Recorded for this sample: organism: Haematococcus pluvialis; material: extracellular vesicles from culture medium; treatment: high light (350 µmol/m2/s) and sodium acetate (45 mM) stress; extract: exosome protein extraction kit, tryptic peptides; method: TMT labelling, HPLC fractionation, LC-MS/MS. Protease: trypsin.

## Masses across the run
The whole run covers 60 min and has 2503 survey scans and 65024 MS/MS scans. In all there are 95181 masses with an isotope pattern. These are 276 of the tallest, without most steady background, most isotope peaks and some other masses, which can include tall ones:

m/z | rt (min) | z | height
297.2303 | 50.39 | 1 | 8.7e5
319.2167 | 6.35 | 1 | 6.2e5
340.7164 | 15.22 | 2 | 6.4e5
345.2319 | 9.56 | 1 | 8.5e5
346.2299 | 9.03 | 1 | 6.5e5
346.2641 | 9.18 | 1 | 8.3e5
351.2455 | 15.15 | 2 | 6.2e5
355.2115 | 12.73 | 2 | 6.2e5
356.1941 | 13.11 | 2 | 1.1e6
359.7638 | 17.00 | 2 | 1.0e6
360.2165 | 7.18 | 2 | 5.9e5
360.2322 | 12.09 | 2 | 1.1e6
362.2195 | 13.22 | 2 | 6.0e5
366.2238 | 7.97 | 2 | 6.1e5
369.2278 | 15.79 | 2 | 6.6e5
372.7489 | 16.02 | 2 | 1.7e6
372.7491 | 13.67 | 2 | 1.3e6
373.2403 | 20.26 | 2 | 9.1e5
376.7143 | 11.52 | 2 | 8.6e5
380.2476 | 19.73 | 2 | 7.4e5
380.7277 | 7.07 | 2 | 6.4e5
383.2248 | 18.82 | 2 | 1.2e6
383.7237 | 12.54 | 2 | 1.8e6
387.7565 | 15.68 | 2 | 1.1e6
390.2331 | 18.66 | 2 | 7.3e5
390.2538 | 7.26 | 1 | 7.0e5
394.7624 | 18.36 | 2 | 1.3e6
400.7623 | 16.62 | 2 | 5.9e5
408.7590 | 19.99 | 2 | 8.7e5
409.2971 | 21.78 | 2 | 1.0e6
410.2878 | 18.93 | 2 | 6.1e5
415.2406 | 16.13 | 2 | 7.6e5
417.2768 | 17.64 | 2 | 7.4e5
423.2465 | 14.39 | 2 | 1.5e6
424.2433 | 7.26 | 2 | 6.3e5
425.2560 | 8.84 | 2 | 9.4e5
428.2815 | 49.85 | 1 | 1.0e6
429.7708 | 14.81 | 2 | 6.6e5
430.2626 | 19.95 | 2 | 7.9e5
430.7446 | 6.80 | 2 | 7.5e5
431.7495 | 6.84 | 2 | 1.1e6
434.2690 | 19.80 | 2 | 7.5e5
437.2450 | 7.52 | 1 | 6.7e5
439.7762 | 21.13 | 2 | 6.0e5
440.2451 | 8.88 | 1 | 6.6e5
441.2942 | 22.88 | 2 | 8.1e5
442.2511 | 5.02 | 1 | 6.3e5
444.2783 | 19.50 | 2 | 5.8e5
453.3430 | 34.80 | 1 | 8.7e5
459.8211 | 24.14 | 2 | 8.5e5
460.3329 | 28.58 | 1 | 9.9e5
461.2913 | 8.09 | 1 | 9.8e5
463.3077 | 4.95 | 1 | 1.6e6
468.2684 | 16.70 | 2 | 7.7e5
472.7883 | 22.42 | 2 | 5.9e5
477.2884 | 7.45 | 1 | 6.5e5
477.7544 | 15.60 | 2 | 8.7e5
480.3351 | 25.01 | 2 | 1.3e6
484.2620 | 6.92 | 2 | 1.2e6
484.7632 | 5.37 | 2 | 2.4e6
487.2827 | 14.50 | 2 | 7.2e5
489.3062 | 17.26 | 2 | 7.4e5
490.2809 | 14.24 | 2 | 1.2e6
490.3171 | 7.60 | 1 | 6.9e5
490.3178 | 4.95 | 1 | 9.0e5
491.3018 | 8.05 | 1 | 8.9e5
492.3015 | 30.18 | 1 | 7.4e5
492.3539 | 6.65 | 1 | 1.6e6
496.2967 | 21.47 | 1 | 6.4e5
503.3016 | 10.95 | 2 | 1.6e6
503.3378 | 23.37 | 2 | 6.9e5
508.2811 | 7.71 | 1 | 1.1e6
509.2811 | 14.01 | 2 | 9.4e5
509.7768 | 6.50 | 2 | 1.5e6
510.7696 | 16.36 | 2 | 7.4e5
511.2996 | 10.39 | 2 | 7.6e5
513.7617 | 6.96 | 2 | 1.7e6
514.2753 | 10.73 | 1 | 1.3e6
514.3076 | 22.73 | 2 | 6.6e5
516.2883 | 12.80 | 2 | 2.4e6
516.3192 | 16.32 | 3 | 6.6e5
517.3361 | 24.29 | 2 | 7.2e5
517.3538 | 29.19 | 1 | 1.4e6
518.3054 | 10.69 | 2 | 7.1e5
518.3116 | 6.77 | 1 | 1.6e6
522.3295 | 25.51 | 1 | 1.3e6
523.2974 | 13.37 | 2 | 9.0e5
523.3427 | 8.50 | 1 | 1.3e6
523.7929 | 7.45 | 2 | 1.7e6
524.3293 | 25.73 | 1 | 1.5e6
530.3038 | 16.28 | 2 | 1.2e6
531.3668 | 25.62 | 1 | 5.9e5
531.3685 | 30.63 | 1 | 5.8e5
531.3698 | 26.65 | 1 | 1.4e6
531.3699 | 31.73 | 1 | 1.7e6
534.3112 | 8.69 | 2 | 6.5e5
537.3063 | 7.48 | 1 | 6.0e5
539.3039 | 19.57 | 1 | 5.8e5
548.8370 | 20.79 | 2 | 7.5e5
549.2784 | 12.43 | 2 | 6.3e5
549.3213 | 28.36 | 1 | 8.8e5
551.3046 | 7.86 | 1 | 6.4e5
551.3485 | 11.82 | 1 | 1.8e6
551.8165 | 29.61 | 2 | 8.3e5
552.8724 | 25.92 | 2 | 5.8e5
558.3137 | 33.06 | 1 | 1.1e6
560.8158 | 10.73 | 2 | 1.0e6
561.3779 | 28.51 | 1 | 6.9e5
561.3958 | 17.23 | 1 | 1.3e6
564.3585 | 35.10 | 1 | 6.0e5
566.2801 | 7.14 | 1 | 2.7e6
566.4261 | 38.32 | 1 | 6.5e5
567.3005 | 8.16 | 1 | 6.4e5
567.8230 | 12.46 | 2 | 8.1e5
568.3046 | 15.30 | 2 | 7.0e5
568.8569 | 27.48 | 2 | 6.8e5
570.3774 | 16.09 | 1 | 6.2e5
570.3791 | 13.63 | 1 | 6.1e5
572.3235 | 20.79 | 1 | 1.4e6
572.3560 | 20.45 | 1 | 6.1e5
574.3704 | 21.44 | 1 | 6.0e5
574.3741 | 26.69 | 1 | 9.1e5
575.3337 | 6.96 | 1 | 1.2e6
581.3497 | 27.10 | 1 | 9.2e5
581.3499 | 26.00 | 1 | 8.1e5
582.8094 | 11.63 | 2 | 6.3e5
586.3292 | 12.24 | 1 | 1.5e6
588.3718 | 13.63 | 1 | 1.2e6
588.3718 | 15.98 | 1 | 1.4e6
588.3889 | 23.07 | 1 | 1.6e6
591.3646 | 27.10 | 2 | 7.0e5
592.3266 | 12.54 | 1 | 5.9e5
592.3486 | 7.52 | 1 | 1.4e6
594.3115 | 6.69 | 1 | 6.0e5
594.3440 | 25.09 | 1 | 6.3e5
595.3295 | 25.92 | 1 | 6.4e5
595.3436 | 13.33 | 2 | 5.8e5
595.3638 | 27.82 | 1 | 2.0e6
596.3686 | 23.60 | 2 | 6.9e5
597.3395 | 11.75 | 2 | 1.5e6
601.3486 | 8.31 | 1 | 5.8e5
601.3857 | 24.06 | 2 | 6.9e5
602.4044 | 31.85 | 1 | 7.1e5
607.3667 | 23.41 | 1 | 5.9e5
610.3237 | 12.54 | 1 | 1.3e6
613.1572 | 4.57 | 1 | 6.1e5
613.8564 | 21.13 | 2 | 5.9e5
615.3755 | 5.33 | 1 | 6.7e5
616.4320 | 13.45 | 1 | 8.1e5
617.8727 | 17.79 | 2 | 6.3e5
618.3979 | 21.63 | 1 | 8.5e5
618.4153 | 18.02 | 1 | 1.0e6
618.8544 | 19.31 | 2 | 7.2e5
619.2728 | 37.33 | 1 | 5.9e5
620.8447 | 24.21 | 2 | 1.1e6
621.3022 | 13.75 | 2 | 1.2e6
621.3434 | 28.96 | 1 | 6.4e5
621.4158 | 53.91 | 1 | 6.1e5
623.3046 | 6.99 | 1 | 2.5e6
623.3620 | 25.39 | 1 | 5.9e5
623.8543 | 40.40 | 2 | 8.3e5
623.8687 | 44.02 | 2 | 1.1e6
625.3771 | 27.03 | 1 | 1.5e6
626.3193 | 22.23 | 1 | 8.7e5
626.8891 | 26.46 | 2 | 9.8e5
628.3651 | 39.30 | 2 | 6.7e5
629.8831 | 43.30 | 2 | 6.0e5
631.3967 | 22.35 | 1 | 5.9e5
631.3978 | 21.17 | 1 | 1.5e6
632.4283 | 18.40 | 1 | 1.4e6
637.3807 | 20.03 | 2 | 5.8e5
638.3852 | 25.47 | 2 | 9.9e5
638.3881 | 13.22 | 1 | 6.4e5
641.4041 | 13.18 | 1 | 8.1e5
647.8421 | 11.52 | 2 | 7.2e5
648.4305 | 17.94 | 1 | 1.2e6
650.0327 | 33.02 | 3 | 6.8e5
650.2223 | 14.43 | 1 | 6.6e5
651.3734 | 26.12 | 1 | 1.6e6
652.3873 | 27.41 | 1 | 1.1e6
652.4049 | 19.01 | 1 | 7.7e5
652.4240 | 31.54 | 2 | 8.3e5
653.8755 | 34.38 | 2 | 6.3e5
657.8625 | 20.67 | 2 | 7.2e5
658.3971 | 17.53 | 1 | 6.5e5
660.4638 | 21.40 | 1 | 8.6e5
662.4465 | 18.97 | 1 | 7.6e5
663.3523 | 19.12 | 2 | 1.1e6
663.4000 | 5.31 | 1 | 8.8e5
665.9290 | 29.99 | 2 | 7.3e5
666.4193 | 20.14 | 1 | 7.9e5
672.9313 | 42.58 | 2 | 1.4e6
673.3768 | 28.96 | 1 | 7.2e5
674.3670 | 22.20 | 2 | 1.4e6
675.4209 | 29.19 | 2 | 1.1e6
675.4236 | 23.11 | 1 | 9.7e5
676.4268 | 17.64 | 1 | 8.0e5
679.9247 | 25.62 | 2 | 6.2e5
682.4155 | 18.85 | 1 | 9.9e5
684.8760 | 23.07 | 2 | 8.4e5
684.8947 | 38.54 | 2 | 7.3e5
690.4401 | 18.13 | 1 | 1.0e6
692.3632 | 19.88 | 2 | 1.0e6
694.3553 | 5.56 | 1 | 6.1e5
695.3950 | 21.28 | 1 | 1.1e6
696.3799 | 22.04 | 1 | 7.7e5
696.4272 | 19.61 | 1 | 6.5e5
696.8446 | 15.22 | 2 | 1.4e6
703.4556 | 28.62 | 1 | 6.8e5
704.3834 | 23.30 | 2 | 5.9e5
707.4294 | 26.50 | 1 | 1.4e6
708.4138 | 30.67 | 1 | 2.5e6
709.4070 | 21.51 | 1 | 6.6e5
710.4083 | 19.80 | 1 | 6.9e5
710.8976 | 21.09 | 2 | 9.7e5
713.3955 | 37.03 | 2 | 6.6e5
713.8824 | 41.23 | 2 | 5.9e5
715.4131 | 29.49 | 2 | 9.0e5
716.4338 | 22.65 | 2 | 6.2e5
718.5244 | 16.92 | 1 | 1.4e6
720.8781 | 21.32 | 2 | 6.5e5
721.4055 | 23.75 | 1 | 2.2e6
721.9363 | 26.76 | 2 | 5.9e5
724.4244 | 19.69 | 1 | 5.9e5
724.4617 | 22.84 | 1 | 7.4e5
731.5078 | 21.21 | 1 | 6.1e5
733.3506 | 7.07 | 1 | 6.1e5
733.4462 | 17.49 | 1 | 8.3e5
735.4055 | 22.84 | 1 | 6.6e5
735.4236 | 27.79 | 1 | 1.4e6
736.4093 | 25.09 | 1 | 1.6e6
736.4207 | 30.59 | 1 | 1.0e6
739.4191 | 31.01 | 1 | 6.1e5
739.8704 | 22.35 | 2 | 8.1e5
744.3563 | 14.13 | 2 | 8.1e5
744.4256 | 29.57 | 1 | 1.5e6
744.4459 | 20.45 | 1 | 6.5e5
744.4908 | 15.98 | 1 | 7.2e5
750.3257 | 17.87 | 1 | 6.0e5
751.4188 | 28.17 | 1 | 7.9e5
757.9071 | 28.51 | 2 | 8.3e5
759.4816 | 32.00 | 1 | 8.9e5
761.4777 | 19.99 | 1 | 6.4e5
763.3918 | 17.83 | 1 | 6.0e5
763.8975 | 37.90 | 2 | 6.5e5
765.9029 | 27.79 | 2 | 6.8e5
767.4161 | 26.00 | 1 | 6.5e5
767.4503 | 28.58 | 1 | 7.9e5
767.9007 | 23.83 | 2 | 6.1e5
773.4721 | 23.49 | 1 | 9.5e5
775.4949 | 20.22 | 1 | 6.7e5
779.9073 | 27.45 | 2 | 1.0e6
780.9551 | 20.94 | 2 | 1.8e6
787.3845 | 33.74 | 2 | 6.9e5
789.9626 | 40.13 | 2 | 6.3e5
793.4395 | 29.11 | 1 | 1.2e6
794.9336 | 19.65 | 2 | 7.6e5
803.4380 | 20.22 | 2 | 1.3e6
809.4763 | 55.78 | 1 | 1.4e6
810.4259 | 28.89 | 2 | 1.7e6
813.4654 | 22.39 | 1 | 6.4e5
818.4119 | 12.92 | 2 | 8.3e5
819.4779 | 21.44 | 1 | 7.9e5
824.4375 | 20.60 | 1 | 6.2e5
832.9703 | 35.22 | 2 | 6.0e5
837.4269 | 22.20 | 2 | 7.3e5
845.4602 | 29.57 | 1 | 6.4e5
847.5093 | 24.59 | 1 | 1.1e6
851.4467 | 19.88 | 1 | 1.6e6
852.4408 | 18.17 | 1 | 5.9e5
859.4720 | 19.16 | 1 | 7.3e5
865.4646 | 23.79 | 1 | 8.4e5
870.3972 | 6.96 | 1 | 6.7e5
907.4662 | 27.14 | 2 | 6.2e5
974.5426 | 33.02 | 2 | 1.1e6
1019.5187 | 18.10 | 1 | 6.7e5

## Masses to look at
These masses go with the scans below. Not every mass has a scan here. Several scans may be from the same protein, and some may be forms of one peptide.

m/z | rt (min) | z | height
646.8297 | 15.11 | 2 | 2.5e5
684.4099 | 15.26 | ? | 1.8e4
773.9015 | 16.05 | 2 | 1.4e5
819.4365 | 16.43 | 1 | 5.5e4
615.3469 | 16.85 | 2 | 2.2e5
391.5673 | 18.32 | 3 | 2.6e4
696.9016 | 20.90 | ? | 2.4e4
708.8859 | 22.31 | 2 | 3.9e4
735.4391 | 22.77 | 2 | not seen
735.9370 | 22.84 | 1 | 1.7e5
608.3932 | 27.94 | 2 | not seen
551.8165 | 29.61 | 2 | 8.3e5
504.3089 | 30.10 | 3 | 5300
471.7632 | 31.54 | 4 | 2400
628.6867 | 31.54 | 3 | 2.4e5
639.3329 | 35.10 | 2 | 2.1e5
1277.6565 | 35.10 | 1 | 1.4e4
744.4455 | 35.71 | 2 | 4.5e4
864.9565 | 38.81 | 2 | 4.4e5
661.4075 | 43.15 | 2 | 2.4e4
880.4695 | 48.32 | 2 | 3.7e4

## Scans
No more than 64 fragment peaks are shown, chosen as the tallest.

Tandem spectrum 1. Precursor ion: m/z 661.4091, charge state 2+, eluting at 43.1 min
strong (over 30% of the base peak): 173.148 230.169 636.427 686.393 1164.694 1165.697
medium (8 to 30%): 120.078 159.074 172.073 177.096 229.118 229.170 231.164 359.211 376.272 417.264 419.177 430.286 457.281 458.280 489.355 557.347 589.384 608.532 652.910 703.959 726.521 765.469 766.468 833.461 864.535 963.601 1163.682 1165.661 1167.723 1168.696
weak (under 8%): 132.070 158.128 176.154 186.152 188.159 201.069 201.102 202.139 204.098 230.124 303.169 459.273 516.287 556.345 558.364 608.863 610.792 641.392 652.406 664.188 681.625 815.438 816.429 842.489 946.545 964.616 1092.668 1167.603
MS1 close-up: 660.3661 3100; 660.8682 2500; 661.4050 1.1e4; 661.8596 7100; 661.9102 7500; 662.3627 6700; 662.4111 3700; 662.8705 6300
Fragment annotation:
| m/z | ion |
|---|---|
| 120.078 | immonium F |
| 230.169 | cleaved tag |
| 359.211 | b(1) |
| 376.272 | y(1) |
| 430.286 | a(2) |
| 458.280 | b(2) |
| 489.355 | y(2) |
| 557.347 | b(3) |
| 636.427 | y(3) |
| 652.406 | parent-H2O^2+ |
| 686.393 | b(4) |
| 765.469 | y(4) |
| 815.438 | b(5)-H2O |
| 833.461 | b(5) |
| 864.535 | y(5) |
| 946.545 | b(6) |
| 963.601 | y(6) |
Best hit: [TMT6plex]-EVVEFLK[TMT6plex] (99%)
Protein: AAA domain-containing protein (HaLaN_15889, A0A699ZJL3, Haematococcus lacustris)

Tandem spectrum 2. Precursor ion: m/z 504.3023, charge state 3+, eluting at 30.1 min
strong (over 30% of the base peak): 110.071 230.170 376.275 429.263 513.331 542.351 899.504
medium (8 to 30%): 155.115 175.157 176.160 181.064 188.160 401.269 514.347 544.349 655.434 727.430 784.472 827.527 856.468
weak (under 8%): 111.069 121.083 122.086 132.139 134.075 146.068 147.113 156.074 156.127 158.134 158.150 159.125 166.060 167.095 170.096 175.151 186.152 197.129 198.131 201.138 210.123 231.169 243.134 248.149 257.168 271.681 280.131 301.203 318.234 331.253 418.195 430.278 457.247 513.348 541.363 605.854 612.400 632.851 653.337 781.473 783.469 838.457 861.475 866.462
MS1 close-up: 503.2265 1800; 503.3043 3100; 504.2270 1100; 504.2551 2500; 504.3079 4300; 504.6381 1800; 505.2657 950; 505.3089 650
Fragment annotation:
| m/z | ion |
|---|---|
| 110.071 | immonium H |
| 230.170 | cleaved tag |
| 243.134 | internal LE |
| 257.168 | y(2)^2+ |
| 301.203 | b(1) |
| 376.275 | y(1) |
| 401.269 | a(2) |
| 429.263 | b(2) |
| 513.331 | y(2) |
| 514.347 | a(3) |
| 542.351 | b(3) |
| 605.854 | y(8)^2+ |
| 612.400 | y(3) |
| 655.434 | b(4) |
| 727.430 | y(4) |
| 784.472 | b(5) |
| 838.457 | y(5)-H2O |
| 856.468 | y(5) |
| 899.504 | b(6) |
Best hit: [TMT6plex]-AQILEDVHK[TMT6plex] (99%)
Protein: Mitogen-activated protein kinase (HaLaN_31040, A0A6A0AG45, Haematococcus lacustris)

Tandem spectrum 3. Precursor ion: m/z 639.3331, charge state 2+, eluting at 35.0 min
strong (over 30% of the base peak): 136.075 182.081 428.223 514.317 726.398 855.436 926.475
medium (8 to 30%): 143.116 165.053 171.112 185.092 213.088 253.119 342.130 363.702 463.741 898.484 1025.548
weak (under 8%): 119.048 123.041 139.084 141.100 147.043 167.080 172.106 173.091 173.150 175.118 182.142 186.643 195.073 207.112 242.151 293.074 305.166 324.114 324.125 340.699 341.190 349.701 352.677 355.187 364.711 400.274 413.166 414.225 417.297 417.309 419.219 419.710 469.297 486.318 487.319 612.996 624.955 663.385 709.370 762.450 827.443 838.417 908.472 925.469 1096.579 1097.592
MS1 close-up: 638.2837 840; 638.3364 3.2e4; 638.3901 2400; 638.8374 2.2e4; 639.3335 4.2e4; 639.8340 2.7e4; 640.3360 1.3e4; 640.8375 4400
Fragment annotation:
| m/z | ion |
|---|---|
| 136.075 | immonium Y |
| 143.116 | internal AV-CO |
| 171.112 | internal AV |
| 182.081 | y(1) |
| 185.092 | internal PD-CO |
| 213.088 | internal PD |
| 242.151 | internal AVA |
| 253.119 | y(2) |
| 342.130 | internal PDE |
| 400.274 | b(2) |
| 413.166 | internal PDEA |
| 486.318 | a(3) |
| 514.317 | b(3) |
| 709.370 | b(5)-NH3 |
| 726.398 | b(5) |
| 827.443 | a(6) |
| 838.417 | b(6)-NH3 |
| 855.436 | b(6) |
| 898.484 | a(7) |
| 908.472 | b(7)-H2O |
| 926.475 | b(7) |
| 1025.548 | b(8) |
| 1096.579 | b(9) |
Best hit: [TMT6plex]-GINPDEAVAY (99%)
Protein: Luminal-binding protein 5 (HaLaN_03944, A0A699Z0M2, Haematococcus lacustris)

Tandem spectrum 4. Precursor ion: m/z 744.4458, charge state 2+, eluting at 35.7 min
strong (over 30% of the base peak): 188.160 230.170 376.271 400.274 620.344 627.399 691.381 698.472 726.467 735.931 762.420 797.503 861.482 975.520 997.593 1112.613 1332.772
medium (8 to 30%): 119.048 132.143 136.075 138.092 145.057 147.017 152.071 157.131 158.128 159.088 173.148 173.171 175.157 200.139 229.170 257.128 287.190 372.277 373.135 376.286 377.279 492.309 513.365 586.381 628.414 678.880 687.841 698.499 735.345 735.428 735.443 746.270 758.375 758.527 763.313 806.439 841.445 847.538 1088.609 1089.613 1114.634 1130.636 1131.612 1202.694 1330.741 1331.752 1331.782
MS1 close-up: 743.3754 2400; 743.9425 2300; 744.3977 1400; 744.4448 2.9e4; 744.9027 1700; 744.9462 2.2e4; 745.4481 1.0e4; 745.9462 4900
Fragment annotation:
| m/z | ion |
|---|---|
| 230.170 | cleaved tag |
| 287.190 | b(1) |
| 372.277 | a(2) |
| 376.271 | y(1) |
| 400.274 | b(2) |
| 513.365 | b(3) |
| 620.344 | y(3) |
| 627.399 | b(4) |
| 691.381 | y(4) |
| 698.472 | a(5) |
| 726.467 | b(5) |
| 735.443 | parent-H2O^2+ |
| 735.931 | parent-NH3^2+ |
| 762.420 | y(5) |
| 797.503 | b(6) |
| 861.482 | y(6) |
| 975.520 | y(7) |
| 997.593 | b(8) |
| 1088.609 | y(8) |
| 1112.613 | b(9) |
Best hit: [TMT6plex]-GILNVAAEDK[TMT6plex] (99%)
Protein: Luminal-binding protein 5 (HaLaN_03944, A0A699Z0M2, Haematococcus lacustris)

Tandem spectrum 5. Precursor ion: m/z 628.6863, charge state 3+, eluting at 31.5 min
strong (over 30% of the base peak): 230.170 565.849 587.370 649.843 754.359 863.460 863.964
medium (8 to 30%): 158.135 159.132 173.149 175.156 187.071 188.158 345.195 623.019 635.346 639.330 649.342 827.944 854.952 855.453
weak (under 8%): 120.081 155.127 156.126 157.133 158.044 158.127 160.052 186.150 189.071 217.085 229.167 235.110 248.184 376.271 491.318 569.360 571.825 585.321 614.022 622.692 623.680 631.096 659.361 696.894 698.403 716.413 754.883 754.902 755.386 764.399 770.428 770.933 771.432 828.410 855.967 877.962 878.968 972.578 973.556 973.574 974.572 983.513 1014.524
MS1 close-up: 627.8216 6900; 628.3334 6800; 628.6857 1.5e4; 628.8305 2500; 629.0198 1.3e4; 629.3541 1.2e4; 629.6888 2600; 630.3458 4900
Fragment annotation:
| m/z | ion |
|---|---|
| 120.081 | immonium F |
| 230.170 | cleaved tag |
| 345.195 | b(1) |
| 376.271 | y(1) |
| 565.849 | y(6)^2+ |
| 569.360 | y(3)-H2O |
| 587.370 | y(3) |
| 639.330 | b(3) |
| 649.342 | b(7)^2+ |
| 649.843 | b(7)^2+ isotope |
| 696.894 | y(8)^2+ |
| 698.403 | y(4)-H2O |
| 716.413 | y(4) |
| 754.359 | b(4) |
| 770.428 | y(9)^2+ |
| 770.933 | y(9)^2+ isotope |
| 771.432 | y(9)^2+ 2nd isotope |
Best hit: [TMT6plex]-DFFDGK[TMT6plex]EPNK[TMT6plex] (99%)
Protein: Luminal-binding protein 5 (HaLaN_03944, A0A699Z0M2, Haematococcus lacustris)

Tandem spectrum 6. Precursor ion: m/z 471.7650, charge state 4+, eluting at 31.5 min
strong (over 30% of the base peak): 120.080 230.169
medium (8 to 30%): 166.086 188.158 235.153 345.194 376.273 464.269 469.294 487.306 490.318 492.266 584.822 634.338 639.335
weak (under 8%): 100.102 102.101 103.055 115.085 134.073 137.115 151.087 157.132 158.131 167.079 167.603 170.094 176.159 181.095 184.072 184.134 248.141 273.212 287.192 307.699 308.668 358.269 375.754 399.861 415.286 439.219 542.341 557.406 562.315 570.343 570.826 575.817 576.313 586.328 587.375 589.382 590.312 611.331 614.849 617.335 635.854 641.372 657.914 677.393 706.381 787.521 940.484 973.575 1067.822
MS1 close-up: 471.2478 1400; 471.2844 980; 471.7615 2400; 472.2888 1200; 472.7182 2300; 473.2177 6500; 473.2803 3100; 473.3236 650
Same neutral mass as scan 5, in a different charge state and at about the same time. The peaks in common include scan 5's b(1), b(3), y(1) and y(3).
Fragment annotation:
| m/z | ion |
|---|---|
| 120.080 | immonium F |
| 230.169 | cleaved tag |
| 345.194 | b(1) |
| 376.273 | y(1) |
| 415.286 | internal GK[TMT6plex] |
| 464.269 | a(2) |
| 469.294 | internal K[TMT6plex]E-H2O |
| 487.306 | internal K[TMT6plex]E |
| 490.318 | y(2) |
| 492.266 | b(2) |
| 570.343 | y(3)-NH3 |
| 575.817 | b(6)-H2O^2+ |
| 576.313 | b(6)-NH3^2+ |
| 584.822 | b(6)^2+ |
| 587.375 | y(3) |
| 611.331 | a(3) |
| 614.849 | y(7)-NH3^2+ |
| 639.335 | b(3) |
Best hit: [TMT6plex]-DFFDGK[TMT6plex]EPNK[TMT6plex] (99%)
Protein: Luminal-binding protein 5 (HaLaN_03944, A0A699Z0M2, Haematococcus lacustris)

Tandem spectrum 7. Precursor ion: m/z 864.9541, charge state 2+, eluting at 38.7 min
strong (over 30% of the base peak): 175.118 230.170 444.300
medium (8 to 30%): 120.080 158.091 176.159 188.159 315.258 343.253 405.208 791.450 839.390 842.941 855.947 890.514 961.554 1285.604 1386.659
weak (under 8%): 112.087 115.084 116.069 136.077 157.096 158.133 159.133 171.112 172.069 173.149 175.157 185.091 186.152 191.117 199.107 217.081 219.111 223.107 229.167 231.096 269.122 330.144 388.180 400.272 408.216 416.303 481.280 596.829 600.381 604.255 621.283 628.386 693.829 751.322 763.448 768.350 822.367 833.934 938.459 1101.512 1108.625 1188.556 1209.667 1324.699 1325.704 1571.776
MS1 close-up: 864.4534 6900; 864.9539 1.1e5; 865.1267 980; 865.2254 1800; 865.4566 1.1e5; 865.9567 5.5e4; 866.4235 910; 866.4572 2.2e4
Fragment annotation:
| m/z | ion |
|---|---|
| 112.087 | immonium R-NH3 |
| 120.080 | immonium F |
| 136.077 | immonium Y |
| 157.096 | internal PS-CO |
| 158.091 | y(1)-NH3 |
| 171.112 | internal VA |
| 175.118 | y(1) |
| 185.091 | internal PS |
| 191.117 | internal AF-CO |
| 199.107 | internal TP |
| 217.081 | internal TD |
| 219.111 | internal AF |
| 230.170 | cleaved tag |
| 231.096 | internal TE |
| 315.258 | a(1) |
| 343.253 | b(1) |
| 388.180 | y(3)-NH3 |
| 405.208 | y(3) |
| 416.303 | a(2) |
| 444.300 | b(2) |
| 604.255 | y(5)-NH3 |
| 621.283 | y(5) |
| 628.386 | b(4) |
| 693.829 | y(12)^2+ |
| 751.322 | y(6)-NH3 |
| 768.350 | y(6) |
| 791.450 | b(5) |
| 822.367 | y(7)-NH3 |
| 839.390 | y(7) |
| 855.947 | parent-H2O^2+ |
| 890.514 | b(6) |
| 938.459 | y(8) |
| 961.554 | b(7) |
| 1101.512 | y(9) |
| 1108.625 | b(8) |
| 1188.556 | y(10) |
| 1209.667 | b(9) |
| 1285.604 | y(11) |
| 1324.699 | b(10) |
| 1325.704 | b(10) isotope |
| 1386.659 | y(12) |
Best hit: [TMT6plex]-ITPSYVAFTDTER (99%)
Protein: Luminal-binding protein 5 (HaLaN_03944, A0A699Z0M2, Haematococcus lacustris)

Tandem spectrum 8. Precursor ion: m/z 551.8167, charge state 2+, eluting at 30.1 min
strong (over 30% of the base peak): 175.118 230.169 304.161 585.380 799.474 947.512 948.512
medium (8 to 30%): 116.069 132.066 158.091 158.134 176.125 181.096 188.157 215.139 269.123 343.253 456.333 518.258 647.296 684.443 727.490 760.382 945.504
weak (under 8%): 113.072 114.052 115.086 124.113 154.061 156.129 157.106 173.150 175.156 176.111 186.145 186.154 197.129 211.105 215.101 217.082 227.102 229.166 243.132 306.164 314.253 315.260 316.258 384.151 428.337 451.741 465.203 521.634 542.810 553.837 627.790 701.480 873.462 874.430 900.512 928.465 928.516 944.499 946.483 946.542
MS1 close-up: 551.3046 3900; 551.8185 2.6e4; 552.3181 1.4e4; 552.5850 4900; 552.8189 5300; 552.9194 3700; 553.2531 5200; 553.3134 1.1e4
Fragment annotation:
| m/z | ion |
|---|---|
| 157.106 | y(1)-H2O |
| 158.091 | y(1)-NH3 |
| 175.118 | y(1) |
| 215.101 | internal VD |
| 215.139 | internal LE-CO |
| 230.169 | cleaved tag |
| 243.132 | internal LE |
| 304.161 | y(2) |
| 315.260 | a(1) |
| 343.253 | b(1) |
| 456.333 | b(2) |
| 518.258 | y(4) |
| 542.810 | parent-H2O^2+ |
| 585.380 | b(3) |
| 647.296 | y(5) |
| 684.443 | b(4) |
| 760.382 | y(6) |
| 799.474 | b(5) |
| 928.516 | b(6) |
Best hit: [TMT6plex]-ILEVDER (80%); or something unlisted (20%)
Protein: cytochrome-c oxidase (HaLaN_06154, A0A699YX59, Haematococcus lacustris), if the peptide is right

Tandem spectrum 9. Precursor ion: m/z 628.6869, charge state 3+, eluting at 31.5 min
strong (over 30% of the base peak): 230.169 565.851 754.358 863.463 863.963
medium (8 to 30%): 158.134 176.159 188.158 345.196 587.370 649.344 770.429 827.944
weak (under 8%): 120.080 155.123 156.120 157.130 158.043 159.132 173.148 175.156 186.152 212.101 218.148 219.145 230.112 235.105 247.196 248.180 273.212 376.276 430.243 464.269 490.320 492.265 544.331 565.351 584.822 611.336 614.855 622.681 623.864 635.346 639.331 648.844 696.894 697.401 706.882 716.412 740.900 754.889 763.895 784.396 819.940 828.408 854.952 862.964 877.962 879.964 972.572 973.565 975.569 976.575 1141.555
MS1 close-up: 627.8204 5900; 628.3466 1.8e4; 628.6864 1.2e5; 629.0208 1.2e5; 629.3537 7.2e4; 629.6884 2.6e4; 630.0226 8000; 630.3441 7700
The same precursor as scan 5 and at about the same time. The peaks in common include that scan's b(4), b(7)^2+, y(1), y(3), y(4), y(6)^2+, y(8)^2+ and y(9)^2+.
Fragment annotation:
| m/z | ion |
|---|---|
| 120.080 | immonium F |
| 230.169 | cleaved tag |
| 345.196 | b(1) |
| 376.276 | y(1) |
| 464.269 | a(2) |
| 490.320 | y(2) |
| 492.265 | b(2) |
| 544.331 | internal GK[TMT6plex]E |
| 565.851 | y(6)^2+ |
| 584.822 | b(6)^2+ |
| 587.370 | y(3) |
| 611.336 | a(3) |
| 614.855 | y(7)-NH3^2+ |
| 622.681 | parent-H2O^3+ |
| 639.331 | b(3) |
| 649.344 | b(7)^2+ |
| 696.894 | y(8)^2+ |
| 697.401 | y(8)^2+ isotope |
| 716.412 | y(4) |
| 754.358 | b(4) |
| 754.889 | b(9)^2+ |
| 770.429 | y(9)^2+ |
Best hit: [TMT6plex]-DFFDGK[TMT6plex]EPNK[TMT6plex] (99%)
Protein: Luminal-binding protein 5 (HaLaN_03944, A0A699Z0M2, Haematococcus lacustris)

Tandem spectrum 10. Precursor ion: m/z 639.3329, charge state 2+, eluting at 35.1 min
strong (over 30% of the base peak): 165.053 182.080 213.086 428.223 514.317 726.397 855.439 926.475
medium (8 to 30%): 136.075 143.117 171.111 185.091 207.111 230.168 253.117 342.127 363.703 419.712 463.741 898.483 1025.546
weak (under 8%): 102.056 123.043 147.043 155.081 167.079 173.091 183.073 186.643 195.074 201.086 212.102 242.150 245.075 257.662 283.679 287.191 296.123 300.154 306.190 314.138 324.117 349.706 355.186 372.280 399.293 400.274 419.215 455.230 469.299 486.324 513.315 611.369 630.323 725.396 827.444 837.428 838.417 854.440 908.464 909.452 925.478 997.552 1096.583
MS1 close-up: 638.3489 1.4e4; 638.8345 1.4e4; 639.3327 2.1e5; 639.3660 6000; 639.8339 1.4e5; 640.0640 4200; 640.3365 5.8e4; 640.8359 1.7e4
The same precursor as scan 3 and at about the same time. Shared peaks include that scan's b(3), b(5), b(6), b(7), b(8), b(9), y(1) and y(2).
Fragment annotation:
| m/z | ion |
|---|---|
| 102.056 | immonium E |
| 136.075 | immonium Y |
| 143.117 | internal AV-CO |
| 171.111 | internal AV |
| 173.091 | internal EA-CO |
| 182.080 | y(1) |
| 185.091 | internal PD-CO |
| 201.086 | internal EA |
| 212.102 | internal NP |
| 213.086 | internal PD |
| 230.168 | cleaved tag |
| 242.150 | internal AVA |
| 245.075 | internal DE |
| 253.117 | y(2) |
| 287.191 | b(1) |
| 300.154 | internal EAV |
| 324.117 | internal PDE-H2O |
| 342.127 | internal PDE |
| 372.280 | a(2) |
| 400.274 | b(2) |
| 486.324 | a(3) |
| 514.317 | b(3) |
| 611.369 | b(4) |
| 630.323 | parent-H2O^2+ |
| 726.397 | b(5) |
| 827.444 | a(6) |
| 837.428 | b(6)-H2O |
| 838.417 | b(6)-NH3 |
| 855.439 | b(6) |
| 898.483 | a(7) |
| 908.464 | b(7)-H2O |
| 909.452 | b(7)-NH3 |
| 926.475 | b(7) |
| 997.552 | a(8) |
| 1025.546 | b(8) |
| 1096.583 | b(9) |
Best hit: [TMT6plex]-GINPDEAVAY (99%)
Protein: Luminal-binding protein 5 (HaLaN_03944, A0A699Z0M2, Haematococcus lacustris)

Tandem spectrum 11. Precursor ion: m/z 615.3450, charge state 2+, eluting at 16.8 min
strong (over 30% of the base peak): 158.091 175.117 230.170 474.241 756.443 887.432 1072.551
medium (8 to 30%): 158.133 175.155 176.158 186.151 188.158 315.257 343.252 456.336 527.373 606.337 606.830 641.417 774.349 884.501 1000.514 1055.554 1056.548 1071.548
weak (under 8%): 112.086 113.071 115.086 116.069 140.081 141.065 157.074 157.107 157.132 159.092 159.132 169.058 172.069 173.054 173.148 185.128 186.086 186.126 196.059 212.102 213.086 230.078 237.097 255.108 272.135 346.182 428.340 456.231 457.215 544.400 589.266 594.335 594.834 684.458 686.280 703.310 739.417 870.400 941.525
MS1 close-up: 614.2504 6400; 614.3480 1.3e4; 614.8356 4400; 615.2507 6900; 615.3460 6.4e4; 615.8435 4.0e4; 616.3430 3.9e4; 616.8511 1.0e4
Fragment annotation:
| m/z | ion |
|---|---|
| 112.086 | immonium R-NH3 |
| 157.107 | y(1)-H2O |
| 157.132 | internal IA-CO |
| 158.091 | y(1)-NH3 |
| 172.069 | internal GN |
| 175.117 | y(1) |
| 185.128 | internal IA |
| 186.086 | internal AN |
| 230.078 | internal ND |
| 230.170 | cleaved tag |
| 272.135 | y(2)-NH3 |
| 315.257 | a(1) |
| 343.252 | b(1) |
| 346.182 | y(3) |
| 428.340 | a(2) |
| 456.231 | y(4)-H2O |
| 456.336 | b(2) |
| 457.215 | y(4)-NH3 |
| 474.241 | y(4) |
| 527.373 | b(3) |
| 589.266 | y(5) |
| 606.337 | parent-H2O^2+ |
| 606.830 | parent-NH3^2+ |
| 641.417 | b(4) |
| 686.280 | y(6)-NH3 |
| 703.310 | y(6) |
| 739.417 | b(5)-NH3 |
| 756.443 | b(5) |
| 774.349 | y(7) |
| 870.400 | y(8)-NH3 |
| 884.501 | b(6) |
| 887.432 | y(8) |
| 941.525 | b(7) |
| 1055.554 | b(8) |
| 1056.548 | b(8) isotope |
Best hit: [TMT6plex]-IIANDQGNR (99%)
Protein: Luminal-binding protein 5 (HaLaN_03944, A0A699Z0M2, Haematococcus lacustris)

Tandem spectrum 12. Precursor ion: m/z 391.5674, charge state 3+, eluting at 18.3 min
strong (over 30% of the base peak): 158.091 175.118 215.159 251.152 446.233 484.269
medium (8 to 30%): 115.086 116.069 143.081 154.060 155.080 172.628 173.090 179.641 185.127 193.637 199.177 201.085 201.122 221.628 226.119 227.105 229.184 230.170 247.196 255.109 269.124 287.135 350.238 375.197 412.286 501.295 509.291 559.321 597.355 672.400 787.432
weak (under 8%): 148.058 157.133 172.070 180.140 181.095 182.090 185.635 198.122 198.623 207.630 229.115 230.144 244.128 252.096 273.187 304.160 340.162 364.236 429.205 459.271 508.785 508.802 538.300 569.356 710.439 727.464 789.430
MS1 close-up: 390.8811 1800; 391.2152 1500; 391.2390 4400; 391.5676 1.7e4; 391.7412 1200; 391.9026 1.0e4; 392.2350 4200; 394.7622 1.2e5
Fragment annotation:
| m/z | ion |
|---|---|
| 115.086 | internal AA-CO |
| 143.081 | internal AA |
| 157.133 | internal LA-CO |
| 158.091 | y(1)-NH3 |
| 173.090 | internal AE-CO |
| 175.118 | y(1) |
| 185.127 | internal LA |
| 193.637 | b(1)^2+ |
| 201.085 | internal AE |
| 201.122 | internal DL-CO |
| 229.115 | internal DL |
| 230.170 | cleaved tag |
| 251.152 | b(2)^2+ |
| 287.135 | y(2)-NH3 |
| 304.160 | y(2) |
| 364.236 | b(4)^2+ |
| 375.197 | y(3) |
| 429.205 | y(4)-NH3 |
| 446.233 | y(4) |
| 484.269 | b(2)-NH3 |
| 501.295 | b(2) |
| 559.321 | y(5) |
| 597.355 | b(3)-NH3 |
| 672.400 | y(6) |
| 710.439 | b(4)-NH3 |
| 727.464 | b(4) |
| 787.432 | y(7) |
Best hit: [TMT6plex]-RDLLAAER (99%)
Protein: Putative Co-chaperone protein hscB like protein (HaLaN_13109, A0A699ZBL7, Haematococcus lacustris)

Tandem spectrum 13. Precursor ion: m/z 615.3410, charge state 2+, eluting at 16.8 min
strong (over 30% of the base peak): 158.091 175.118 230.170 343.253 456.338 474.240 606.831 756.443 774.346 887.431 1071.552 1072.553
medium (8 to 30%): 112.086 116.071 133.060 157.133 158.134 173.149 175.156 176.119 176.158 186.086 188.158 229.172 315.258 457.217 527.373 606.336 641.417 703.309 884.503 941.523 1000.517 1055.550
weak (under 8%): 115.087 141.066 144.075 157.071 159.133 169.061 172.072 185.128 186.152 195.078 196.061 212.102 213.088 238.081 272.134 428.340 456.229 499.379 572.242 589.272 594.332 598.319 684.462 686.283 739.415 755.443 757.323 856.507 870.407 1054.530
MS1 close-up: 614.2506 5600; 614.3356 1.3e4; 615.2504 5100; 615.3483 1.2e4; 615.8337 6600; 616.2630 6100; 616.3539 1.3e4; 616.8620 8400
The same precursor as scan 11 and at about the same time. Recurring here: scan 11's b(6), b(7), y(1), y(4), y(5), y(6), y(7) and y(8).
Fragment annotation:
| m/z | ion |
|---|---|
| 112.086 | immonium R-NH3 |
| 144.075 | internal GN-CO |
| 157.133 | internal IA-CO |
| 158.091 | y(1)-NH3 |
| 172.072 | internal GN |
| 175.118 | y(1) |
| 185.128 | internal IA |
| 186.086 | internal AN |
| 230.170 | cleaved tag |
| 272.134 | y(2)-NH3 |
| 315.258 | a(1) |
| 343.253 | b(1) |
| 428.340 | a(2) |
| 456.229 | y(4)-H2O |
| 456.338 | b(2) |
| 457.217 | y(4)-NH3 |
| 474.240 | y(4) |
| 499.379 | a(3) |
| 527.373 | b(3) |
| 572.242 | y(5)-NH3 |
| 589.272 | y(5) |
| 606.336 | parent-H2O^2+ |
| 606.831 | parent-NH3^2+ |
| 641.417 | b(4) |
| 686.283 | y(6)-NH3 |
| 703.309 | y(6) |
| 739.415 | b(5)-NH3 |
| 756.443 | b(5) |
| 757.323 | y(7)-NH3 |
| 774.346 | y(7) |
| 856.507 | a(6) |
| 870.407 | y(8)-NH3 |
| 884.503 | b(6) |
| 887.431 | y(8) |
| 941.523 | b(7) |
Best hit: [TMT6plex]-IIANDQGNR (99%)
Protein: Luminal-binding protein 5 (HaLaN_03944, A0A699Z0M2, Haematococcus lacustris)

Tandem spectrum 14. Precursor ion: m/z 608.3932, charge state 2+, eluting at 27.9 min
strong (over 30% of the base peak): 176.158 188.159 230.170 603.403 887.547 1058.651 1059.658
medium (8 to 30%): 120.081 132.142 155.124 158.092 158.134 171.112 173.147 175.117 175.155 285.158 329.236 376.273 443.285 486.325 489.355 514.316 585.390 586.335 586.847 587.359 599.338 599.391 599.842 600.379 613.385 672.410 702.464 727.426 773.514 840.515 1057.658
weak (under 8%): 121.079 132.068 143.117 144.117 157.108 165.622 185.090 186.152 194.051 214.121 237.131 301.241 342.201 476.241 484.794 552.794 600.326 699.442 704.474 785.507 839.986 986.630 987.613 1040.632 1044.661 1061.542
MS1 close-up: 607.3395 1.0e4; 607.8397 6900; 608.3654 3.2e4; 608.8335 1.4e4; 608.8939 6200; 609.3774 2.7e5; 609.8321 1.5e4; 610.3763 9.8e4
Fragment annotation:
| m/z | ion |
|---|---|
| 230.170 | cleaved tag |
| 301.241 | a(1) |
| 329.236 | b(1) |
| 376.273 | y(1) |
| 443.285 | b(2) |
| 486.325 | a(3) |
| 489.355 | y(2) |
| 514.316 | b(3) |
| 585.390 | y(3)-H2O |
| 599.391 | parent-H2O^2+ |
| 603.403 | y(3) |
| 613.385 | b(4) |
| 702.464 | y(4) |
| 727.426 | b(5) |
| 773.514 | y(5) |
| 840.515 | b(6) |
| 887.547 | y(6) |
Best hit: [TMT6plex]-VNAVNIK[TMT6plex] (95%)
Protein: MI domain-containing protein (HaLaN_05162, A0A699YKB9, Haematococcus lacustris)

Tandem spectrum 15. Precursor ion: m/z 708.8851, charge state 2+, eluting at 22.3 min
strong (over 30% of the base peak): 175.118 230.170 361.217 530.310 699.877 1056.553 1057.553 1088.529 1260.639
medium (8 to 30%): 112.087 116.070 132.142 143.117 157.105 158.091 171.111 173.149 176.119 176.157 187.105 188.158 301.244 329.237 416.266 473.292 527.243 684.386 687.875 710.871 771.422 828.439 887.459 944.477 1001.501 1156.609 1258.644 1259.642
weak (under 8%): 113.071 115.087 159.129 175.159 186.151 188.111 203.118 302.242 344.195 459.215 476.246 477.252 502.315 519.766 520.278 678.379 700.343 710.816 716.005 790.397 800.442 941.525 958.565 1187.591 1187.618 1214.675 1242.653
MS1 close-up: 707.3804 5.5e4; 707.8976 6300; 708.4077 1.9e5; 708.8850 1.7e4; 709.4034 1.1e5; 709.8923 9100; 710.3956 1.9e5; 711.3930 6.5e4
Fragment annotation:
| m/z | ion |
|---|---|
| 112.087 | immonium R-NH3 |
| 143.117 | internal GL-CO |
| 158.091 | y(1)-NH3 |
| 171.111 | internal GL |
| 175.118 | y(1) |
| 176.119 | y(1) isotope |
| 187.105 | internal VS |
| 230.170 | cleaved tag |
| 301.244 | a(1) |
| 329.237 | b(1) |
| 344.195 | y(3)-NH3 |
| 361.217 | y(3) |
| 416.266 | b(2) |
| 459.215 | y(4)-NH3 |
| 473.292 | b(3) |
| 476.246 | y(4) |
| 502.315 | a(4) |
| 527.243 | internal PGSGLD |
| 530.310 | b(4) |
| 684.386 | b(6) |
| 699.877 | parent-H2O^2+ |
| 771.422 | b(7) |
| 790.397 | y(8) |
| 800.442 | a(8) |
| 828.439 | b(8) |
| 887.459 | y(9) |
| 941.525 | b(9) |
| 944.477 | y(10) |
| 1001.501 | y(11) |
| 1056.553 | b(10) |
| 1057.553 | b(10) isotope |
| 1088.529 | y(12) |
| 1242.653 | b(12) |
Best hit: [TMT6plex]-VSGGPGSGLDVSR (99%)
Protein: WD_REPEATS_REGION domain-containing protein (HaLaN_07598, A0A699YWR9, Haematococcus lacustris)

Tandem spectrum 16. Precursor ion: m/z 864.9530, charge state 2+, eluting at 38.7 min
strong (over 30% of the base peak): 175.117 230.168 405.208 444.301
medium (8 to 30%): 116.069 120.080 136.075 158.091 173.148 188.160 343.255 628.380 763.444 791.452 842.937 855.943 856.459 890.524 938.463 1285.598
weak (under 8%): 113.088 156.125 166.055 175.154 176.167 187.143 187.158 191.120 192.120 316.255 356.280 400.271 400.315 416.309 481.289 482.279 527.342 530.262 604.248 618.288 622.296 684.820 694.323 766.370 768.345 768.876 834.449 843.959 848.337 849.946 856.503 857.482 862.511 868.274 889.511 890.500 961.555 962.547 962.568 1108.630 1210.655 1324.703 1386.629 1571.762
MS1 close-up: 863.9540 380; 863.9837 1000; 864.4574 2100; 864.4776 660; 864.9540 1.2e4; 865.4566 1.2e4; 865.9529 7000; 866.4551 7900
The same precursor as scan 7 and at about the same time. Shared peaks include that scan's b(8), b(10), y(1), y(3), y(6), y(8), y(11) and y(12).
Fragment annotation:
| m/z | ion |
|---|---|
| 120.080 | immonium F |
| 136.075 | immonium Y |
| 158.091 | y(1)-NH3 |
| 175.117 | y(1) |
| 230.168 | cleaved tag |
| 343.255 | b(1) |
| 405.208 | y(3) |
| 416.309 | a(2) |
| 444.301 | b(2) |
| 604.248 | y(5)-NH3 |
| 628.380 | b(4) |
| 684.820 | y(12)-H2O^2+ |
| 768.345 | y(6) |
| 791.452 | b(5) |
| 855.943 | parent-H2O^2+ |
| 890.524 | b(6) |
| 938.463 | y(8) |
| 961.555 | b(7) |
| 1108.630 | b(8) |
| 1285.598 | y(11) |
| 1324.703 | b(10) |
| 1386.629 | y(12) |
Best hit: [TMT6plex]-ITPSYVAFTDTER (99%)
Protein: Luminal-binding protein 5 (HaLaN_03944, A0A699Z0M2, Haematococcus lacustris)

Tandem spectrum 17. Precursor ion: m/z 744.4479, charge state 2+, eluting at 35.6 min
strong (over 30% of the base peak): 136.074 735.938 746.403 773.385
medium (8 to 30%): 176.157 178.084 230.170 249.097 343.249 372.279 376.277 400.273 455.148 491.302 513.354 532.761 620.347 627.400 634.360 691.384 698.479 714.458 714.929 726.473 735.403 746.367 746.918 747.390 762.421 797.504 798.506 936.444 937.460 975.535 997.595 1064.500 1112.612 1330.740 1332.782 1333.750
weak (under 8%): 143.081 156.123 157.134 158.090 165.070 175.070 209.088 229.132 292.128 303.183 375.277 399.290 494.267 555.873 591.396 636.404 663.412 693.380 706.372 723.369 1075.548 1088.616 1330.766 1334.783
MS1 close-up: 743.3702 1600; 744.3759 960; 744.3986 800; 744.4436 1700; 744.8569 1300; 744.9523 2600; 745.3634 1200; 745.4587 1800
The same precursor as scan 4 and at about the same time. Recurring here: that scan's b(8), b(9), y(1), y(3), y(4), y(5), y(7) and y(8).
Fragment annotation:
| m/z | ion |
|---|---|
| 230.170 | cleaved tag |
| 372.279 | a(2) |
| 376.277 | y(1) |
| 400.273 | b(2) |
| 491.302 | y(2) |
| 513.354 | b(3) |
| 620.347 | y(3) |
| 627.400 | b(4) |
| 691.384 | y(4) |
| 698.479 | a(5) |
| 726.473 | b(5) |
| 735.938 | parent-NH3^2+ |
| 762.421 | y(5) |
| 797.504 | b(6) |
| 798.506 | b(6) isotope |
| 975.535 | y(7) |
| 997.595 | b(8) |
| 1088.616 | y(8) |
| 1112.612 | b(9) |
Best hit: [TMT6plex]-GILNVAAEDK[TMT6plex] (99%)
Protein: Luminal-binding protein 5 (HaLaN_03944, A0A699Z0M2, Haematococcus lacustris)

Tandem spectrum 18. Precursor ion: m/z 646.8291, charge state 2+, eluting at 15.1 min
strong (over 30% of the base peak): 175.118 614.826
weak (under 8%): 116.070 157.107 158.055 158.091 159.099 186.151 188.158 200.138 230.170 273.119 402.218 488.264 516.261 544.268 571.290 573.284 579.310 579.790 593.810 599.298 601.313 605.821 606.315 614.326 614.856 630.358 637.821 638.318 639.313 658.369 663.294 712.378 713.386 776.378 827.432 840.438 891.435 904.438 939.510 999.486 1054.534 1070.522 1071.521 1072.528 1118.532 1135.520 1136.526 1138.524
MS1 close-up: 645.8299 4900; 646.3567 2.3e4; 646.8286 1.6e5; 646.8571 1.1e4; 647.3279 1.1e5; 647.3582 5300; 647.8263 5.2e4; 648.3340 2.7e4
Fragment annotation:
| m/z | ion |
|---|---|
| 157.107 | y(1)-H2O |
| 158.091 | y(1)-NH3 |
| 175.118 | y(1) |
| 230.170 | cleaved tag |
| 273.119 | y(2)-NH3 |
| 402.218 | b(2) |
| 488.264 | a(3) |
| 516.261 | b(3) |
| 599.298 | b(4)-CH4SO |
| 614.826 | parent-CH4SO^2+ |
| 630.358 | y(5) |
| 637.821 | parent-H2O^2+ |
| 638.318 | parent-NH3^2+ |
| 663.294 | b(4) |
| 712.378 | b(5)-CH4SO |
| 776.378 | b(5) |
| 827.432 | y(7)-CH4SO |
| 840.438 | b(6)-CH4SO |
| 891.435 | y(7) |
| 904.438 | b(6) |
| 939.510 | b(7)-CH4SO |
| 1054.534 | b(8)-CH4SO |
| 1118.532 | b(8) |
Best hit: [TMT6plex]-GDNM[Oxidation]LQVDR (99%)
Protein: Uncharacterized protein (HaLaN_12678, A0A699ZAX8, Haematococcus lacustris)

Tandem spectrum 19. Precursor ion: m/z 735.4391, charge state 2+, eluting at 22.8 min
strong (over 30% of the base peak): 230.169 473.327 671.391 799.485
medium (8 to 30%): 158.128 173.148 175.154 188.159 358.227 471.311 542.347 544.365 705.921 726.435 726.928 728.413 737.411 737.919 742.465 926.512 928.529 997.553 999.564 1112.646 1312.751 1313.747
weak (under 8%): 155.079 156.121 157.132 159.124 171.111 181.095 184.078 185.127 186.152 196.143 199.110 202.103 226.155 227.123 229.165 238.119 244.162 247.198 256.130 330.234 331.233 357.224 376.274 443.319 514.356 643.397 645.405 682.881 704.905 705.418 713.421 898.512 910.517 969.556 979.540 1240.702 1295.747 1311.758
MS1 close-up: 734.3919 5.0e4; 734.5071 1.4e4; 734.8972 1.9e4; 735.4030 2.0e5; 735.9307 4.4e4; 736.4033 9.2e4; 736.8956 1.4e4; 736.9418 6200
Fragment annotation:
| m/z | ion |
|---|---|
| 155.079 | internal GP |
| 157.132 | internal LA-CO |
| 185.127 | internal LA |
| 230.169 | cleaved tag |
| 238.119 | internal GPT-H2O |
| 256.130 | internal GPT |
| 330.234 | a(1) |
| 358.227 | b(1) |
| 376.274 | y(1) |
| 443.319 | a(2) |
| 471.311 | b(2) |
| 473.327 | y(2) |
| 514.356 | a(3) |
| 542.347 | b(3) |
| 544.365 | y(3) |
| 643.397 | a(4) |
| 645.405 | y(4) |
| 671.391 | b(4) |
| 726.435 | parent-H2O^2+ |
| 726.928 | parent-NH3^2+ |
| 728.413 | b(5) |
| 742.465 | y(5) |
| 799.485 | y(6) |
| 898.512 | a(7) |
| 910.517 | y(7)-H2O |
| 926.512 | b(7) |
| 928.529 | y(7) |
| 969.556 | a(8) |
| 979.540 | b(8)-H2O |
| 997.553 | b(8) |
| 999.564 | y(8) |
| 1112.646 | y(9) |
Best hit: [TMT6plex]-QLAEGPTAPK[TMT6plex] (99%)
Protein: DUF1995 domain-containing protein (HaLaN_14477, A0A699ZF71, Haematococcus lacustris)

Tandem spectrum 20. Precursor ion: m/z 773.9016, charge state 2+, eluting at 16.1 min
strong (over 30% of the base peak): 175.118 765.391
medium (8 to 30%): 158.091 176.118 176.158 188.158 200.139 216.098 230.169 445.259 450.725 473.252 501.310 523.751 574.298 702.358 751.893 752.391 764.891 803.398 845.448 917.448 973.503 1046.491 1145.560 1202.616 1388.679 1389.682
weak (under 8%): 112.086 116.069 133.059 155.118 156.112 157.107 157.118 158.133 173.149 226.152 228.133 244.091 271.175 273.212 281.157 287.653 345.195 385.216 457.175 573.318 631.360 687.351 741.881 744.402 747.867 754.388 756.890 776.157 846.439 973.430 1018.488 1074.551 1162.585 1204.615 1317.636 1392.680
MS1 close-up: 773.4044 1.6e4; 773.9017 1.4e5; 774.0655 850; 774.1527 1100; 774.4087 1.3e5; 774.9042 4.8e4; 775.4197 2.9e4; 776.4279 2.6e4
Fragment annotation:
| m/z | ion |
|---|---|
| 112.086 | immonium R-NH3 |
| 157.107 | y(1)-H2O |
| 158.091 | y(1)-NH3 |
| 175.118 | y(1) |
| 200.139 | internal NL-CO |
| 216.098 | internal TN |
| 228.133 | internal NL |
| 230.169 | cleaved tag |
| 244.091 | internal NE |
| 271.175 | y(2)-NH3 |
| 345.195 | b(1) |
| 385.216 | y(3)-NH3 |
| 445.259 | a(2) |
| 473.252 | b(2) |
| 501.310 | y(4) |
| 574.298 | b(3) |
| 702.358 | b(4) |
| 744.402 | y(6) |
| 764.891 | parent-H2O^2+ |
| 765.391 | parent-NH3^2+ |
| 803.398 | b(5) |
| 845.448 | y(7) |
| 917.448 | b(6) |
| 973.503 | y(8) |
| 1046.491 | b(7) |
| 1074.551 | y(9) |
| 1145.560 | b(8) |
| 1202.616 | y(10) |
Best hit: [TMT6plex]-DQTQTNEVNLR (99%)
Protein: MI domain-containing protein (HaLaN_05162, A0A699YKB9, Haematococcus lacustris)

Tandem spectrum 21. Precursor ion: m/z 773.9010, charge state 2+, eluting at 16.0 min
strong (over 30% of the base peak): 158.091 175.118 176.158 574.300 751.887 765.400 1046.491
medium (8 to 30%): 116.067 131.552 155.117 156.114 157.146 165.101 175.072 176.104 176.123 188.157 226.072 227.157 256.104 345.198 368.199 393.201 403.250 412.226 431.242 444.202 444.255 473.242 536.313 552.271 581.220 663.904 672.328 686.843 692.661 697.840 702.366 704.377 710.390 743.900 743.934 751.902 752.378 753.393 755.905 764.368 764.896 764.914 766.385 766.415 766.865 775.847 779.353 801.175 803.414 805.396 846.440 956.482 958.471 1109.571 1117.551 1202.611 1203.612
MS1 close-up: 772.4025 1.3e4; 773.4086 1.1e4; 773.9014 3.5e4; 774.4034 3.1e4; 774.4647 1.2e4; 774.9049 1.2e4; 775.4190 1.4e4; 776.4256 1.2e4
The same precursor as scan 20 and at about the same time. Shared peaks include scan 20's b(1), b(3), b(4), b(5), b(7), y(1) and y(10).
Fragment annotation:
| m/z | ion |
|---|---|
| 158.091 | y(1)-NH3 |
| 175.118 | y(1) |
| 176.123 | y(1) isotope |
| 345.198 | b(1) |
| 574.300 | b(3) |
| 702.366 | b(4) |
| 764.896 | parent-H2O^2+ |
| 765.400 | parent-NH3^2+ |
| 803.414 | b(5) |
| 956.482 | y(8)-NH3 |
| 1046.491 | b(7) |
| 1202.611 | y(10) |
| 1203.612 | y(10) isotope |
Best hit: [TMT6plex]-DQTQTNEVNLR (95%)
Protein: MI domain-containing protein (HaLaN_05162, A0A699YKB9, Haematococcus lacustris)

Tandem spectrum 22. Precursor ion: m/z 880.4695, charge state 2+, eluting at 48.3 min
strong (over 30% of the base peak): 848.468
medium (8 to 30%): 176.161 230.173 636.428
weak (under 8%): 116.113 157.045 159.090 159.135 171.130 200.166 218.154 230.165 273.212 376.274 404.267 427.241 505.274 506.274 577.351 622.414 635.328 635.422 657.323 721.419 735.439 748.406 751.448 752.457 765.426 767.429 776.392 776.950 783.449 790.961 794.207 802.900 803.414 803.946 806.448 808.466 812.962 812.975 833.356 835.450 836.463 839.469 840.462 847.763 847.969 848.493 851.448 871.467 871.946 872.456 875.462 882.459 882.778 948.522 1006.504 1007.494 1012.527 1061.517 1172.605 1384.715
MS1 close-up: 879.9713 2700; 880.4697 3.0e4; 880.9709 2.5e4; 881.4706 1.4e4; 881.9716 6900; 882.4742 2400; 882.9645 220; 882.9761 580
Fragment annotation:
| m/z | ion |
|---|---|
| 376.274 | y(1) |
| 506.274 | b(2) |
| 635.328 | b(3) |
| 636.428 | y(3) |
| 748.406 | b(4) |
| 751.448 | y(4) |
| 848.468 | parent-CH4SO^2+ |
| 871.467 | parent-H2O^2+ |
| 871.946 | parent-NH3^2+ |
| 1012.527 | y(6) |
Best hit: [TMT6plex]-FEELNM[Oxidation]DLFK[TMT6plex] (90%)
Protein: Luminal-binding protein 5 (HaLaN_03944, A0A699Z0M2, Haematococcus lacustris)

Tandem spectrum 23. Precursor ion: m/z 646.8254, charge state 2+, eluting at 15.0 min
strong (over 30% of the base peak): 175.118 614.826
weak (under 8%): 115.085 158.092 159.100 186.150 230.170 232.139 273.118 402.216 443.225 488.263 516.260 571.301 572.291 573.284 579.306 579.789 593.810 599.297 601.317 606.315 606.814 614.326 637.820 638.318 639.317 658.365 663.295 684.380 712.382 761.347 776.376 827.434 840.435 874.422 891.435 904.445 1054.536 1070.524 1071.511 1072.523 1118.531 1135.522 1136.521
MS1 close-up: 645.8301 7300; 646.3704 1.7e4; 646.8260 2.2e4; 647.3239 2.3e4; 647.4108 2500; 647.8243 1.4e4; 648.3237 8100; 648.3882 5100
The same precursor as scan 18 and at about the same time. The peaks in common include scan 18's b(2), b(3), b(4), b(5), b(6), b(8), y(1) and y(7).
Fragment annotation:
| m/z | ion |
|---|---|
| 158.092 | y(1)-NH3 |
| 175.118 | y(1) |
| 230.170 | cleaved tag |
| 273.118 | y(2)-NH3 |
| 402.216 | b(2) |
| 488.263 | a(3) |
| 516.260 | b(3) |
| 599.297 | b(4)-CH4SO |
| 614.826 | parent-CH4SO^2+ |
| 637.820 | parent-H2O^2+ |
| 638.318 | parent-NH3^2+ |
| 663.295 | b(4) |
| 712.382 | b(5)-CH4SO |
| 776.376 | b(5) |
| 827.434 | y(7)-CH4SO |
| 840.435 | b(6)-CH4SO |
| 874.422 | y(7)-NH3 |
| 891.435 | y(7) |
| 904.445 | b(6) |
| 1054.536 | b(8)-CH4SO |
| 1118.531 | b(8) |
Best hit: [TMT6plex]-GDNM[Oxidation]LQVDR (99%)
Protein: Uncharacterized protein (HaLaN_12678, A0A699ZAX8, Haematococcus lacustris)

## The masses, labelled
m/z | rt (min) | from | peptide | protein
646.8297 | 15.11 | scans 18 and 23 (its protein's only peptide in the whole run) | [TMT6plex]-GDNM[Oxidation]LQVDR | Uncharacterized protein (A0A699ZAX8) (rests on one peptide)
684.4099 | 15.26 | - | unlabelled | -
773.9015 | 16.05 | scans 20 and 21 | [TMT6plex]-DQTQTNEVNLR | MI domain-containing protein (A0A699YKB9)
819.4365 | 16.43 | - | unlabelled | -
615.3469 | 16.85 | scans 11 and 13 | [TMT6plex]-IIANDQGNR | Luminal-binding protein 5 (A0A699Z0M2)
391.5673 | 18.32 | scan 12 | [TMT6plex]-RDLLAAER | Putative Co-chaperone protein hscB like protein (A0A699ZBL7)
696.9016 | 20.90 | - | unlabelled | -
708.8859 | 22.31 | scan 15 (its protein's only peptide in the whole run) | [TMT6plex]-VSGGPGSGLDVSR | WD_REPEATS_REGION domain-containing protein (A0A699YWR9) (rests on one peptide)
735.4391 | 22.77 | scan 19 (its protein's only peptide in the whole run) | [TMT6plex]-QLAEGPTAPK[TMT6plex] | DUF1995 domain-containing protein (A0A699ZF71) (rests on one peptide)
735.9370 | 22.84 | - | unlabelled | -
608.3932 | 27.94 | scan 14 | [TMT6plex]-VNAVNIK[TMT6plex] | MI domain-containing protein (A0A699YKB9)
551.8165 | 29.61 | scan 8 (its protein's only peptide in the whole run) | [TMT6plex]-ILEVDER (uncertain) | cytochrome-c oxidase (A0A699YX59), if the peptide is right (rests on one peptide)
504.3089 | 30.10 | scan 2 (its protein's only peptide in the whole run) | [TMT6plex]-AQILEDVHK[TMT6plex] | Mitogen-activated protein kinase (A0A6A0AG45) (rests on one peptide)
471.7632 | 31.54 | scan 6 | [TMT6plex]-DFFDGK[TMT6plex]EPNK[TMT6plex] | Luminal-binding protein 5 (A0A699Z0M2)
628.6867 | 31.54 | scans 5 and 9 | [TMT6plex]-DFFDGK[TMT6plex]EPNK[TMT6plex] | Luminal-binding protein 5 (A0A699Z0M2)
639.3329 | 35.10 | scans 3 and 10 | [TMT6plex]-GINPDEAVAY | Luminal-binding protein 5 (A0A699Z0M2)
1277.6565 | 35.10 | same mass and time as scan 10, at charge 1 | [TMT6plex]-GINPDEAVAY | Luminal-binding protein 5 (A0A699Z0M2)
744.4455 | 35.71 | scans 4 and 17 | [TMT6plex]-GILNVAAEDK[TMT6plex] | Luminal-binding protein 5 (A0A699Z0M2)
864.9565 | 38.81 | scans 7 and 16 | [TMT6plex]-ITPSYVAFTDTER | Luminal-binding protein 5 (A0A699Z0M2)
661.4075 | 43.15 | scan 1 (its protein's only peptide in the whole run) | [TMT6plex]-EVVEFLK[TMT6plex] | AAA domain-containing protein (A0A699ZJL3) (rests on one peptide)
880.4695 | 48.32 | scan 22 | [TMT6plex]-FEELNM[Oxidation]DLFK[TMT6plex] | Luminal-binding protein 5 (A0A699Z0M2)

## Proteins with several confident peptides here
- Scans 3, 4, 5, 6, 7, 9, 10, 11, 13, 16, 17 and 22: 6 peptides of Luminal-binding protein 5 (HaLaN_03944, A0A699Z0M2, Haematococcus lacustris). These scans cover residues 83-104, 356-365, 406-425 and 535-544 of its 682 residues.
- Scans 14, 20 and 21: 2 peptides of MI domain-containing protein (HaLaN_05162, A0A699YKB9, Haematococcus lacustris). These scans cover residues 13-19 and 179-189 of its 378 residues.